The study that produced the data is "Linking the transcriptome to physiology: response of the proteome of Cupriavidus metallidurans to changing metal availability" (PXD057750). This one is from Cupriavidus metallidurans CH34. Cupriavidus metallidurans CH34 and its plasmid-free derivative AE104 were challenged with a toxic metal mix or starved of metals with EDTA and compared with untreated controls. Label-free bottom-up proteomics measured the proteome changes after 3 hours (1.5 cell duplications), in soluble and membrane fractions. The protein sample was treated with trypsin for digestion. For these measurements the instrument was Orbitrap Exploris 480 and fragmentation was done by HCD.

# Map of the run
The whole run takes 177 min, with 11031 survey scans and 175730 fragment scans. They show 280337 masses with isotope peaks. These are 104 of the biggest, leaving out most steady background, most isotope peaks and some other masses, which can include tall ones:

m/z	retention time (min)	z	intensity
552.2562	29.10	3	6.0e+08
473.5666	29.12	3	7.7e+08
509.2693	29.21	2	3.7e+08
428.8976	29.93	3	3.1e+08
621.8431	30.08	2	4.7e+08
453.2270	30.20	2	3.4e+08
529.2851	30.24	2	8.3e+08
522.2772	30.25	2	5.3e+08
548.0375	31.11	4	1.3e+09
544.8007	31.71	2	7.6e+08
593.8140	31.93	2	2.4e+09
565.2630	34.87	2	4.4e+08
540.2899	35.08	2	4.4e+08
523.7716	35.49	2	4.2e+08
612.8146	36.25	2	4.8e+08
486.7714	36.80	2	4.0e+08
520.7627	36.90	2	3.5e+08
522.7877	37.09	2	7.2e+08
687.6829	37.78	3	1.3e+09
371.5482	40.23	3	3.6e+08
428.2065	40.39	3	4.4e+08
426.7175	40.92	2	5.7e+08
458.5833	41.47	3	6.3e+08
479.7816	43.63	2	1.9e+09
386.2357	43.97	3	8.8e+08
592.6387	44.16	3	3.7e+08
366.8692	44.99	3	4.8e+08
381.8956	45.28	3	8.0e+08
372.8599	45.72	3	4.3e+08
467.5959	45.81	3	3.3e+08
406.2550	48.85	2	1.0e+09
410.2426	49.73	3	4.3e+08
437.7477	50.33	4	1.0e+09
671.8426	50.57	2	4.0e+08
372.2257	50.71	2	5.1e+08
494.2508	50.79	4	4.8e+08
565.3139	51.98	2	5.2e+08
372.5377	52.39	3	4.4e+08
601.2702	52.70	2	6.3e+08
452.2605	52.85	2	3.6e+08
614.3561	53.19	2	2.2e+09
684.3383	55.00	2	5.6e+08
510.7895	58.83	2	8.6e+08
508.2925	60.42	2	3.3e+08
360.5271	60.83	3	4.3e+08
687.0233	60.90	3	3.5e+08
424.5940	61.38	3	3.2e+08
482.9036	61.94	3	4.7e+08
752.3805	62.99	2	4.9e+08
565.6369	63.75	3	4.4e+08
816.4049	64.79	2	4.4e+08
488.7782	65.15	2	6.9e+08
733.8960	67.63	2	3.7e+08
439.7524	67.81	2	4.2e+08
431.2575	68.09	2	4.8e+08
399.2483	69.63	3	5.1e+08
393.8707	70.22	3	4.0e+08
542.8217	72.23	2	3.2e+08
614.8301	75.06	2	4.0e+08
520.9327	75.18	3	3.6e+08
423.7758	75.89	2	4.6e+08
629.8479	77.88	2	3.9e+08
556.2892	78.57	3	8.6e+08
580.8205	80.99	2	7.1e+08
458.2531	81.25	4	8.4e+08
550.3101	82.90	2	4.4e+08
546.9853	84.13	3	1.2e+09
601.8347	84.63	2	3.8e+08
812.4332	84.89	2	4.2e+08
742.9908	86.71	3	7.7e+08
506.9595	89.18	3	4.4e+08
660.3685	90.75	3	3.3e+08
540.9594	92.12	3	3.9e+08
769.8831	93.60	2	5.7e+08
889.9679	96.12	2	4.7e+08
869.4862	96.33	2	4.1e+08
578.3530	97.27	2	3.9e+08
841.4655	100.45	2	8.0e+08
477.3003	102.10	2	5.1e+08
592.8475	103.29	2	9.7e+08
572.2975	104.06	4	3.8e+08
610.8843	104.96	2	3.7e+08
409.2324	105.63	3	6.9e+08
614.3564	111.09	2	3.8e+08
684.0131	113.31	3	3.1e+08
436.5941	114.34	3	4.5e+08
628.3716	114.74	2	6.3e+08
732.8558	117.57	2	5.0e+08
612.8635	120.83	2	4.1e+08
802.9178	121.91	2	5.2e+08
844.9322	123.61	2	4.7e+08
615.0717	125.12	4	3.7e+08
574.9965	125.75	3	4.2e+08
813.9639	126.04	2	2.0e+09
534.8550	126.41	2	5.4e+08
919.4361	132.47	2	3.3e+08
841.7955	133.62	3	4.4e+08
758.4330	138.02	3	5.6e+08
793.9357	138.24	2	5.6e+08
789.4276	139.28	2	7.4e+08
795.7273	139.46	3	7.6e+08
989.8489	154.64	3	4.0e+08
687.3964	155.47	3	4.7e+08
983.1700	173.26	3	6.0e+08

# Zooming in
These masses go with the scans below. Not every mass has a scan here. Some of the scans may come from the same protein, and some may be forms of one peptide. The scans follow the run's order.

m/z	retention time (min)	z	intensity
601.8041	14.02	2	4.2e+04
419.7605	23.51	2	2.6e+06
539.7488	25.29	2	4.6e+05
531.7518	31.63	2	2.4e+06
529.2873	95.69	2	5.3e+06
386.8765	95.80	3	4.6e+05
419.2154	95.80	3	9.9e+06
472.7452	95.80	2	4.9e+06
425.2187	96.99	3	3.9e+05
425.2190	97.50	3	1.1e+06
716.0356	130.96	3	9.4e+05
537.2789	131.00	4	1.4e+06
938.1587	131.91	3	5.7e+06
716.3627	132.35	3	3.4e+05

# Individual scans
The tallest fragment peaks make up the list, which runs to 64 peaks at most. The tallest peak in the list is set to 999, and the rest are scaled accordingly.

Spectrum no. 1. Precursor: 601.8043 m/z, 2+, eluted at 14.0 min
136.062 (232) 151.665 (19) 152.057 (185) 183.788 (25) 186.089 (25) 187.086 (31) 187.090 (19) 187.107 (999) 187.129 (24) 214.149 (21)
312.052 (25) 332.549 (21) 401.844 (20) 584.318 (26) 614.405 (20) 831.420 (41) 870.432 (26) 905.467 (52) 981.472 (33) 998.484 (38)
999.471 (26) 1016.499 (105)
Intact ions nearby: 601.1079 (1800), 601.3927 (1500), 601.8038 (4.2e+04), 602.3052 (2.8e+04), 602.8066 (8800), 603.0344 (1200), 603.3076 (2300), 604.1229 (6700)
What each peak is:
- y2, 187.107
- b10, 1016.499
- b8, 831.420
- b10-H2O, 998.484
- b10-NH3, 999.471
- b9-H2O, 870.432
- internal GQ, 186.089
Putative peptide: KAAQTTTEGQPA
Match probability: 60%
Also possible: something else 40%
From: Small ribosomal subunit protein bS6 (rpsF, Q1LLW8), if the peptide is right

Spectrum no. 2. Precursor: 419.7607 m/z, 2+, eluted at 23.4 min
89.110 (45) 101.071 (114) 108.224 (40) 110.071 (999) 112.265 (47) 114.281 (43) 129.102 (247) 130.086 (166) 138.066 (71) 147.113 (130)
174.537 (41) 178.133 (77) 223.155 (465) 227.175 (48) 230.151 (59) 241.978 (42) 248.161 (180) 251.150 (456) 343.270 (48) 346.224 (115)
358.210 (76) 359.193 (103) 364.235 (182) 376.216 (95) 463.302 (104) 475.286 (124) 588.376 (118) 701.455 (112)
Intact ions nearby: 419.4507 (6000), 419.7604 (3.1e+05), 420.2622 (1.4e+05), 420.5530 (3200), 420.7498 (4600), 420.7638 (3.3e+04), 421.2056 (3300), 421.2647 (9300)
What each peak is:
- immonium H, 110.071
- a2, 223.155
- b2, 251.150
- y1-H2O, 129.102
- b3, 364.235
- y2, 248.161
- y1-NH3, 130.086
- y1, 147.113
- y4, 475.286
- y5, 588.376
- b3-H2O, 346.224
- immonium Q, 101.071
- y6, 701.455
- b4, 463.302
- y3-NH3, 359.193
- y3, 376.216
- y3-H2O, 358.210
- y2-H2O, 230.151
- internal LI, 227.175
Putative peptide: HLIVQTK
Match probability: 99%
From: Small ribosomal subunit protein bS6 (rpsF, Q1LLW8)

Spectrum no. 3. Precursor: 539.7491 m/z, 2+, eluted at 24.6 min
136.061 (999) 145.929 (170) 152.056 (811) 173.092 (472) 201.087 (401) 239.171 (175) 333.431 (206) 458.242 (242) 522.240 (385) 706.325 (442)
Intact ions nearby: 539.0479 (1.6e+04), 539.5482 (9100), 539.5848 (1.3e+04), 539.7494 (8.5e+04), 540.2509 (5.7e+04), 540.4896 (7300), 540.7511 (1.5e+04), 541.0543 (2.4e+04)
What each peak is:
- a2, 173.092
- y6, 706.325
- b2, 201.087
- y4, 522.240
- y4-CH4SO, 458.242
Putative peptide: AETAPSPMM[+15.9949]K
Match probability: 50%
Also possible: AETAPSPM[+15.9949]MK 40%
Positional isomers that this scan does not fully resolve.
From: Small ribosomal subunit protein bS6 (rpsF, Q1LLW8)

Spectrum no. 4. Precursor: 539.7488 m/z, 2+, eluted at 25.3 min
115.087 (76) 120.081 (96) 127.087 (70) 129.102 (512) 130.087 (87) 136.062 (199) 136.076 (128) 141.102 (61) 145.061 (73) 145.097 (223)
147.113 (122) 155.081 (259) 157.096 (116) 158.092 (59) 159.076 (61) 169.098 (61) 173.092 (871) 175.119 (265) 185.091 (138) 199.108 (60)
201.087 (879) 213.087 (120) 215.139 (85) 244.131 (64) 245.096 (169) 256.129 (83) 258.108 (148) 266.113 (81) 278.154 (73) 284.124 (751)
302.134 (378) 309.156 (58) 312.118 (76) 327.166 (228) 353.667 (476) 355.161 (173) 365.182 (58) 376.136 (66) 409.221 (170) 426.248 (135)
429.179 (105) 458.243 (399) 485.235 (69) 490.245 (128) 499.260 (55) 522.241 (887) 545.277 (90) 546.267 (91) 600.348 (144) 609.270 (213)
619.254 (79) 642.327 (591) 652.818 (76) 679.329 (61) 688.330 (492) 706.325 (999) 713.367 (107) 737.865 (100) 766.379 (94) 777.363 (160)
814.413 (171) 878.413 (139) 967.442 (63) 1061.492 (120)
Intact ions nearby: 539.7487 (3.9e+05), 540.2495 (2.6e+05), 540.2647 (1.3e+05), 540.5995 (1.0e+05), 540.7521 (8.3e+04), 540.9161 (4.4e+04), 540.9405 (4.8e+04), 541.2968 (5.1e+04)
What each peak is:
- y6, 706.325
- y4, 522.241
- b2, 201.087
- a2, 173.092
- b3-H2O, 284.124
- y6-CH4SO, 642.327
- y1-H2O, 129.102
- y6^2+, 353.667
- y4-CH4SO, 458.243
- b3, 302.134
- y5, 609.270
- b4-H2O, 355.161
- y8-CH4SO, 814.413
- internal PM[+15.9949], 245.096
- y7, 777.363
- y8, 878.413
- internal PS, 185.091
- y1, 147.113
- internal PS-CO, 157.096
- y7-CH4SO, 713.367
- internal PSPM[+15.9949], 429.179
- y5-CH4SO, 545.277
- y1-NH3, 130.087
- internal APS, 256.129
- y2, 278.154
- internal PM[+15.9949]M, 376.136
- internal AP-CO, 141.102
- internal AP, 169.098
Putative peptide: AETAPSPM[+15.9949]MK
Match probability: 90%
Also possible: AETAPSPMM[+15.9949]K 10%
Positional isomers that this scan does not fully resolve.
From: Small ribosomal subunit protein bS6 (rpsF, Q1LLW8)

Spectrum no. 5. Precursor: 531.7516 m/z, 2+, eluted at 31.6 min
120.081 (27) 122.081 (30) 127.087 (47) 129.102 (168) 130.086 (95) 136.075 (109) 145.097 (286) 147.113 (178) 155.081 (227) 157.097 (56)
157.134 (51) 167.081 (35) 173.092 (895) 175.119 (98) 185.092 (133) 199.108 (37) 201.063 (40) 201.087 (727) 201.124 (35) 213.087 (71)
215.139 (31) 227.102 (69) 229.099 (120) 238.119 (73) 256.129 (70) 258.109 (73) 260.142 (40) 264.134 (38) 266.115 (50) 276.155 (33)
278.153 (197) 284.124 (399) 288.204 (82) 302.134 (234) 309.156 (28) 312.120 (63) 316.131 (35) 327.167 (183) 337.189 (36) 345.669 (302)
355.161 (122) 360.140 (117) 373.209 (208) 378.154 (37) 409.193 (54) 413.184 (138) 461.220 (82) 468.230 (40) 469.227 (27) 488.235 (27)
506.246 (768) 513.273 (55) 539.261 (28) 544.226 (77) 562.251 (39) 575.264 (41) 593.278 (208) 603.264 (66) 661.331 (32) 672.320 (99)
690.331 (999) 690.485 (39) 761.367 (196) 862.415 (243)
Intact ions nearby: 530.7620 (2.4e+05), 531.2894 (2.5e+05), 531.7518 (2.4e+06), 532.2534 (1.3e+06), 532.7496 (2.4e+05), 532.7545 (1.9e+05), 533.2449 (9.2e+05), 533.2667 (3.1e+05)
Relative to scan 4, this peptide measures about 15.99 Da lighter. Recurring here: that scan's b2, b3, y1 and y2. Shifted by that mass, divided by the ion's charge: that scan's y4 to 506.246, y5 to 593.278, y6 to 690.331, y6^2+ to 345.669, y7 to 761.367.
What each peak is:
- y6, 690.331
- a2, 173.092
- y4, 506.246
- b2, 201.087
- b3-H2O, 284.124
- y6^2+, 345.669
- y8, 862.415
- b3, 302.134
- y5, 593.278
- y2, 278.153
- y7, 761.367
- y1, 147.113
- y1-H2O, 129.102
- internal PSPM, 413.184
- internal PS, 185.092
- b4-H2O, 355.161
- internal PM, 229.099
- internal PMM, 360.140
- y6-H2O, 672.320
- y1-NH3, 130.086
- internal PSPMM, 544.226
- internal APS-H2O, 238.119
- internal APS, 256.129
- internal PS-CO, 157.097
- y3, 409.193
- y5-H2O, 575.264
- y2-H2O, 260.142
- internal PS-H2O, 167.081
- internal SPM, 316.131
- y4-H2O, 488.235
Putative peptide: AETAPSPMMK
Match probability: 99%
From: Small ribosomal subunit protein bS6 (rpsF, Q1LLW8)

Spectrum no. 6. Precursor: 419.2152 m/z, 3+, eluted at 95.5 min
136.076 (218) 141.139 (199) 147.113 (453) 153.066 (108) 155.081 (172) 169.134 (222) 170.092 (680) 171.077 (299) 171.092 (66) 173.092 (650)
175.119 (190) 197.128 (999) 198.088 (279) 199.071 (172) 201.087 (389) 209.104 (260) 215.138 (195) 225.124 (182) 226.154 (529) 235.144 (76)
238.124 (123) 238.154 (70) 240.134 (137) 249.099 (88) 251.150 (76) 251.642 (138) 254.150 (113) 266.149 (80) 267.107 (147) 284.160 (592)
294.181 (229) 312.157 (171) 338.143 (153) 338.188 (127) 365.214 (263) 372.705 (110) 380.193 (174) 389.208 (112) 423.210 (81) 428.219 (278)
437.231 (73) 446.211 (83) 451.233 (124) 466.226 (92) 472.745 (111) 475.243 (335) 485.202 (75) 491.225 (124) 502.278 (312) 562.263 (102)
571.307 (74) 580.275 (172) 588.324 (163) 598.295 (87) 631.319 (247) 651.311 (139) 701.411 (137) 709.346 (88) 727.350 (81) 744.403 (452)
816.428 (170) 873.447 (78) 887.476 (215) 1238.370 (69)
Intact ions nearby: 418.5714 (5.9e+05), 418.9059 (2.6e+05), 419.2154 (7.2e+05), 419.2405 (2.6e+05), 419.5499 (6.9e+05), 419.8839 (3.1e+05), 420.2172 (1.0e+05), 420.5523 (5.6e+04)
What each peak is:
- a3, 284.160
- y1, 147.113
- y6, 744.403
- y4, 502.278
- a2, 171.077
- y7-H2O^2+, 428.219
- y5, 631.319
- y2, 294.181
- internal LEH, 380.193
- b2, 199.071
- b3, 312.157
- internal EHA, 338.143
- y4^2+, 251.642
- internal LEHA, 451.233
- y8^2+, 472.745
- y6^2+, 372.705
- b8^2+, 446.211
- y7, 873.447
- y7^2+, 437.231
Putative peptide: DT[-18.0106]LAELEHAFK
Match probability: 55%
Also possible: D[-18.0106]TLAELEHAFK 35%
Positional isomers that this scan does not fully resolve.
From: Small ribosomal subunit protein bS6 (rpsF, Q1LLW8)

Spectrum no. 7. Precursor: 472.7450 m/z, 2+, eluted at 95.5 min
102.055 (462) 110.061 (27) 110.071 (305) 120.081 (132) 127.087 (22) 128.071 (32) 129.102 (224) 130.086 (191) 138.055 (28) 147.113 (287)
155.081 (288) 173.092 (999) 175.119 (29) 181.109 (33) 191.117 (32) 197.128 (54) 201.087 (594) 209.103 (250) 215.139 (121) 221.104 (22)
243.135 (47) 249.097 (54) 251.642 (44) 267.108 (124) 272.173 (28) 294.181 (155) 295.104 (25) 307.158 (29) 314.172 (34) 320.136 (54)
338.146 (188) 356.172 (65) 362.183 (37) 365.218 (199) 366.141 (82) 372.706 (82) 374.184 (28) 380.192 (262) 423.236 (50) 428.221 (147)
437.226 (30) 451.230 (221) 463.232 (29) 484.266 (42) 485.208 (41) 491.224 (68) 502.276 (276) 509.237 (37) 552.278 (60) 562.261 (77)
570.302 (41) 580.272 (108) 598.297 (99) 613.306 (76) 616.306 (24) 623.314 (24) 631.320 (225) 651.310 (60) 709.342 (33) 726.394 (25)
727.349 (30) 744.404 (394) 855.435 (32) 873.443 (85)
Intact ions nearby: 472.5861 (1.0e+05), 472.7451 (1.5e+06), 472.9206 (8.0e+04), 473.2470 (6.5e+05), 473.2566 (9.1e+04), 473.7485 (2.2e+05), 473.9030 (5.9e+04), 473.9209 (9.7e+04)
What each peak is:
- a2, 173.092
- b2, 201.087
- immonium E, 102.055
- y6, 744.404
- immonium H, 110.071
- y1, 147.113
- y4, 502.276
- internal LEH, 380.192
- internal HA, 209.103
- y5, 631.320
- y1-H2O, 129.102
- internal LEHA, 451.230
- y3, 365.218
- y1-NH3, 130.086
- internal EHA, 338.146
- y2, 294.181
- y7-H2O^2+, 428.221
- immonium F, 120.081
- internal EH, 267.108
- internal EL-CO, 215.139
- b5, 580.272
- y7, 873.443
- y6^2+, 372.706
- b5-H2O, 562.261
- y5-H2O, 613.306
- internal HAF, 356.172
- b6, 651.310
- a5, 552.278
- internal EH-H2O, 249.097
- internal EHA-H2O, 320.136
- internal EL, 243.135
- y4^2+, 251.642
- y4-H2O, 484.266
- internal ELEH, 509.237
- internal LEH-H2O, 362.183
- b3, 314.172
- internal HA-CO, 181.109
- y7-H2O, 855.435
- y7^2+, 437.226
- y5-H2O^2+, 307.158
- y6-H2O, 726.394
- a6, 623.314
Putative peptide: AELEHAFK
Match probability: 99%
From: Small ribosomal subunit protein bS6 (rpsF, Q1LLW8)

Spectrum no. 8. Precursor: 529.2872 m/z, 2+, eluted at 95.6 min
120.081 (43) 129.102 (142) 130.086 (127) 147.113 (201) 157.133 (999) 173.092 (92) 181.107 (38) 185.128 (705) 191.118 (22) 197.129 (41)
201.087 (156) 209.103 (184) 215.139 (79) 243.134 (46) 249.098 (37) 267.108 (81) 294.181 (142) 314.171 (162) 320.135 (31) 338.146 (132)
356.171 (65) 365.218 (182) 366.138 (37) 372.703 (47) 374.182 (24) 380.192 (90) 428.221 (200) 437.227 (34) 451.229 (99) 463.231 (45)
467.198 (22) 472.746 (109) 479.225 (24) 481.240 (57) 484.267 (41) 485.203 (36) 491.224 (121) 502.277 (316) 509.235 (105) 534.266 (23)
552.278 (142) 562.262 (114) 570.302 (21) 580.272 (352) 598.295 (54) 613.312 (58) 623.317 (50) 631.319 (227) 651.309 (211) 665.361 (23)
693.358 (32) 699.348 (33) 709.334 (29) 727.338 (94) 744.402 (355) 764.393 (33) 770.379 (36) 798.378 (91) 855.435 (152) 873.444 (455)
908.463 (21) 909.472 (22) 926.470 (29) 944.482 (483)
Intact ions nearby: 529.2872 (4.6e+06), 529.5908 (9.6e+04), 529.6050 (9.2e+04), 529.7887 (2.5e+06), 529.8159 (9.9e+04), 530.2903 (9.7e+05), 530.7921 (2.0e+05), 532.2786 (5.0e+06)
Relative to scan 7, the neutral mass is about 113.08 Da heavier. Shared peaks include scan 7's y2, y3, y4, y5, y6, y6^2+, y7 and y7^2+. Moved by the same mass: scan 7's b2 to 314.171 (b3 here), b5 to 693.358 (b6 here), b6 to 764.393 (b7 here).
What each peak is:
- a2, 157.133
- b2, 185.128
- y8, 944.482
- y7, 873.444
- y6, 744.402
- y4, 502.277
- y5, 631.319
- y1, 147.113
- y7-H2O^2+, 428.221
- internal HA, 209.103
- y3, 365.218
- b3, 314.171
- internal AE, 201.087
- y7-H2O, 855.435
- y1-H2O, 129.102
- y2, 294.181
- internal EHA, 338.146
- y1-NH3, 130.086
- y8^2+, 472.746
- internal ELEH, 509.235
- internal LEHA, 451.229
- internal AE-CO, 173.092
- internal LEH, 380.192
- internal EH, 267.108
- internal EL-CO, 215.139
- internal HAF, 356.171
- y5-H2O, 613.312
- y6^2+, 372.703
- internal EL, 243.134
- immonium F, 120.081
- y4-H2O, 484.267
- internal HA-CO, 181.107
- internal EH-H2O, 249.098
- y7^2+, 437.227
- b7, 764.393
- b6, 693.358
- internal EHA-H2O, 320.135
- y8-H2O, 926.470
- a6, 665.361
Putative peptide: LAELEHAFK
Match probability: 99%
From: Small ribosomal subunit protein bS6 (rpsF, Q1LLW8)

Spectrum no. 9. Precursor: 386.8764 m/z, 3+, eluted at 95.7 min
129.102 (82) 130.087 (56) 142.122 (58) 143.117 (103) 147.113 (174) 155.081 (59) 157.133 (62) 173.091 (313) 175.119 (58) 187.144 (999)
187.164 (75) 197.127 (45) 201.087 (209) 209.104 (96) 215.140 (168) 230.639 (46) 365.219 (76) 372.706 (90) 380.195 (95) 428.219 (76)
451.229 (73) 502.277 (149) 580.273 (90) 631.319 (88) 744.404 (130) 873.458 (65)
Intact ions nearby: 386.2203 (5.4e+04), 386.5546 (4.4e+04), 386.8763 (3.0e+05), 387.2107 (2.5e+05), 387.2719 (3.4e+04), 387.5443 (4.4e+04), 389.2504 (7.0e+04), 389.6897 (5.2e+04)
Against scan 8, this peptide measures about 101.05 Da heavier. Recurring here: that scan's y1, y3, y4, y5, y6 and y6^2+.
What each peak is:
- a2, 187.144
- internal AE-CO, 173.091
- internal AE, 201.087
- y1, 147.113
- b2, 215.140
- y4, 502.277
- y6, 744.404
- internal HA, 209.104
- internal LEH, 380.195
- y6^2+, 372.706
- y5, 631.319
- y1-H2O, 129.102
- y3, 365.219
- y7-H2O^2+, 428.219
- internal LEHA, 451.229
- y1-NH3, 130.087
- b2-H2O, 197.127
Putative peptide: TLAELEHAFK
Match probability: 99%
From: Small ribosomal subunit protein bS6 (rpsF, Q1LLW8)

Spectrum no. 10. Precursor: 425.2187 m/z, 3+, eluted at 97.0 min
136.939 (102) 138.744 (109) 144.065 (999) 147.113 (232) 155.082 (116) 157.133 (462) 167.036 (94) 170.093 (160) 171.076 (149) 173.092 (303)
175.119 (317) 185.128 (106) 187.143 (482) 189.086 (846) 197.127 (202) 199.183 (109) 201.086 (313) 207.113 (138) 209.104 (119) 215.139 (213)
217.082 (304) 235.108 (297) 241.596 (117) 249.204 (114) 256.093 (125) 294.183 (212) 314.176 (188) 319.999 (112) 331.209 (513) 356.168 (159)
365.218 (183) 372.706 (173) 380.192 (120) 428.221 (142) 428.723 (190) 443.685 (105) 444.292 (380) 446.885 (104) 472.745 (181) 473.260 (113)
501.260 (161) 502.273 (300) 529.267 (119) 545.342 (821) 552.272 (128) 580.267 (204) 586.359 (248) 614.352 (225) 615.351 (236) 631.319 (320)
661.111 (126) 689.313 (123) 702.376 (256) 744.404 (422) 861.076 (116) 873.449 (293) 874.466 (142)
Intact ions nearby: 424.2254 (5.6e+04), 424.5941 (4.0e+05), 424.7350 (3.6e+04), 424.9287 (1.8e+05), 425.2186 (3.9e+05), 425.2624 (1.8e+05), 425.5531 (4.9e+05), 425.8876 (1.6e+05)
Compared with scan 9, this peptide measures about 115.03 Da heavier. The peaks in common include that scan's y1, y3, y4, y5, y6 and y6^2+.
What each peak is:
- a2, 189.086
- y6, 744.404
- y5, 631.319
- b2, 217.082
- y4, 502.273
- y7, 873.449
- y1, 147.113
- y2, 294.183
- y3, 365.218
- y8^2+, 472.745
- y6^2+, 372.706
- y7-H2O^2+, 428.221
- internal LEH, 380.192
Putative peptide: DTLAELEHAFK
Match probability: 99%
From: Small ribosomal subunit protein bS6 (rpsF, Q1LLW8)

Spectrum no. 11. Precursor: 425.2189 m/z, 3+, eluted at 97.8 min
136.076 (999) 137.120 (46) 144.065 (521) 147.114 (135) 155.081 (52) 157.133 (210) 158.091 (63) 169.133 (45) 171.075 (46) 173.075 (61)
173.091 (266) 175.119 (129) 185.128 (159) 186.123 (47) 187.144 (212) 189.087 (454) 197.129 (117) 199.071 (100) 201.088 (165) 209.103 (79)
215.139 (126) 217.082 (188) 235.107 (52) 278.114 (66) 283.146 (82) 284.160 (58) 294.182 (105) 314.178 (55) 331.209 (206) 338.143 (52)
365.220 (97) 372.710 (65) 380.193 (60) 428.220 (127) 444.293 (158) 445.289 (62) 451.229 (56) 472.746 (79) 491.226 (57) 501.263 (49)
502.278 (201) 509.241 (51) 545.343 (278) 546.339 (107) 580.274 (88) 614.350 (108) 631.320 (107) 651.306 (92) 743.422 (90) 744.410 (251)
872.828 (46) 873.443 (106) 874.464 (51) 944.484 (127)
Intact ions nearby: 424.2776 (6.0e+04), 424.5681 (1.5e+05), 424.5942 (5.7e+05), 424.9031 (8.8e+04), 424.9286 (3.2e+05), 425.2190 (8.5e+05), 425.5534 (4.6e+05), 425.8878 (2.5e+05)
The same precursor as scan 10. Shared peaks include that scan's y2, y3, y4, y5, y6, y6^2+, y7 and y8^2+.
What each peak is:
- a2, 189.087
- y6, 744.410
- y4, 502.278
- b2, 217.082
- y1, 147.114
- y7-H2O^2+, 428.220
- y8, 944.484
- y5, 631.320
- y7, 873.443
- y2, 294.182
- b2-H2O, 199.071
- y3, 365.220
- y8^2+, 472.746
- y6^2+, 372.710
- internal LEH, 380.193
- internal LEHA, 451.229
Putative peptide: DTLAELEHAFK
Match probability: 99%
From: Small ribosomal subunit protein bS6 (rpsF, Q1LLW8)

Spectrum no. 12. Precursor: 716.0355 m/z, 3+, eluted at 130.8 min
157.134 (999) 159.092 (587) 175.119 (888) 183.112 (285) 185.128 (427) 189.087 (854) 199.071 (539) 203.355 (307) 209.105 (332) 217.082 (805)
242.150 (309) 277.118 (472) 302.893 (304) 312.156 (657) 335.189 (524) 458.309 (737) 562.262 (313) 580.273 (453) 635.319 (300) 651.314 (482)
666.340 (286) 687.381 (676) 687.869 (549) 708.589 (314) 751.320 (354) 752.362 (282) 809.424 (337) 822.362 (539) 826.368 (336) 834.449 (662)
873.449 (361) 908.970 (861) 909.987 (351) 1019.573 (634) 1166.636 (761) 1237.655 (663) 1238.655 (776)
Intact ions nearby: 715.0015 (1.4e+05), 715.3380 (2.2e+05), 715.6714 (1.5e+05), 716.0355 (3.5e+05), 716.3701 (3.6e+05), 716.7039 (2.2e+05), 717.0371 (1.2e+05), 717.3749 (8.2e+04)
Relative to scan 11, the neutral mass is about 872.45 Da heavier. Recurring here: scan 11's b2. Moved by the same mass, divided by the ion's charge: that scan's y1 to 1019.573 (y8 here), y2 to 1166.636 (y9 here), y8^2+ to 908.970 (y15^2+ here).
What each peak is:
- internal LA-CO, 157.134
- y1, 175.119
- y15^2+, 908.970
- a2, 189.087
- b2, 217.082
- y9, 1166.636
- y4, 458.309
- y6, 687.381
- y7, 834.449
- b3-H2O, 312.156
- y8, 1019.573
- y11^2+, 687.869
- b2-H2O, 199.071
- y6-H2O^2+, 335.189
- internal LA, 185.128
- y14^2+, 873.449
- internal HA, 209.105
- internal K[+57.0215]FND, 562.262
Putative peptide: DTLAELEHAFK[+57.0215]FNDAVLR
Match probability: 90%
From: Small ribosomal subunit protein bS6 (rpsF, Q1LLW8)

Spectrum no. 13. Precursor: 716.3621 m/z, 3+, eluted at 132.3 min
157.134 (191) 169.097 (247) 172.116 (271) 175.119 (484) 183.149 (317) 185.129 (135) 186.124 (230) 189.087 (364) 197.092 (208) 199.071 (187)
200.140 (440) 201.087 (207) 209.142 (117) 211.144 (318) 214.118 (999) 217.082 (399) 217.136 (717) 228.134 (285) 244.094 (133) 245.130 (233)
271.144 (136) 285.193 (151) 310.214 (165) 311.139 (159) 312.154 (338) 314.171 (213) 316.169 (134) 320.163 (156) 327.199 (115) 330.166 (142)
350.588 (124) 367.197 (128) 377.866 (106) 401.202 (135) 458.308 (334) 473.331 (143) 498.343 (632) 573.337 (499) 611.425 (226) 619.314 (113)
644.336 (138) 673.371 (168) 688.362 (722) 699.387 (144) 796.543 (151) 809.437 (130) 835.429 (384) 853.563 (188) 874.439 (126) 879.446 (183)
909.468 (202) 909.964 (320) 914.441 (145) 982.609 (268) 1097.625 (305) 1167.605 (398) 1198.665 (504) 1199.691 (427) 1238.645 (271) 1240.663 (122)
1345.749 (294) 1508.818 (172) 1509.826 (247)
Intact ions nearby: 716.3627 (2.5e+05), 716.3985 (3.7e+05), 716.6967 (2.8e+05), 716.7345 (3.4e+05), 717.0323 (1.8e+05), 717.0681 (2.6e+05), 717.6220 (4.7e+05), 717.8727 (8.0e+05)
Against scan 12, this peptide measures about 0.98 Da heavier. Recurring here: that scan's b2, y1 and y4. Shifted by that mass, divided by the ion's charge: scan 12's y9 to 1167.605, y11^2+ to 688.362, y15^2+ to 909.468.
What each peak is:
- y11^2+, 688.362
- y5, 573.337
- y1, 175.119
- b2, 217.082
- y9, 1167.605
- a2, 189.087
- b3-H2O, 312.154
- y4, 458.308
- y15^2+ M+1, 909.964
- y10, 1238.645
- internal LAE, 314.171
- y15^2+, 909.468
- b2-H2O, 199.071
- b3, 330.166
- y16^3+, 644.336
- b4, 401.202
- y13^2+, 809.437
Putative peptide: DTLAELEHAFK[+58.0055]FNDAVLR
Match probability: 70%
Also possible: something else 30%
From: Small ribosomal subunit protein bS6 (rpsF, Q1LLW8), if the peptide is right

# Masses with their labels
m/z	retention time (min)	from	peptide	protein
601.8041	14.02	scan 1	KAAQTTTEGQPA (uncertain)	rpsF, if the peptide is right
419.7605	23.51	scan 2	HLIVQTK	rpsF
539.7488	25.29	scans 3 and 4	AETAPSPM[+15.9949]MK (site uncertain)	rpsF
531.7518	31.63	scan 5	AETAPSPMMK	rpsF
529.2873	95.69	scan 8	LAELEHAFK	rpsF
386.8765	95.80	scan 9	TLAELEHAFK	rpsF
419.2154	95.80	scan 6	DT[-18.0106]LAELEHAFK (site uncertain)	rpsF
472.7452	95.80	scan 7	AELEHAFK	rpsF
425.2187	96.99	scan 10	DTLAELEHAFK	rpsF
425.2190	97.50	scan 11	DTLAELEHAFK	rpsF
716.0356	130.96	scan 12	DTLAELEHAFK[+57.0215]FNDAVLR	rpsF
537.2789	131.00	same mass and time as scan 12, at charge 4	DTLAELEHAFK[+57.0215]FNDAVLR	rpsF
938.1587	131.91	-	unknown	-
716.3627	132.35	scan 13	DTLAELEHAFK[+58.0055]FNDAVLR (uncertain)	rpsF, if the peptide is right

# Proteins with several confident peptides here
- Scans 2, 3, 4, 5, 6, 7, 8, 9, 10, 11 and 12: 7 peptides of Small ribosomal subunit protein bS6 (rpsF, Q1LLW8). These scans cover residues 69-93 and 95-104 of its 124 residues. Scans 1 and 13 may belong here too.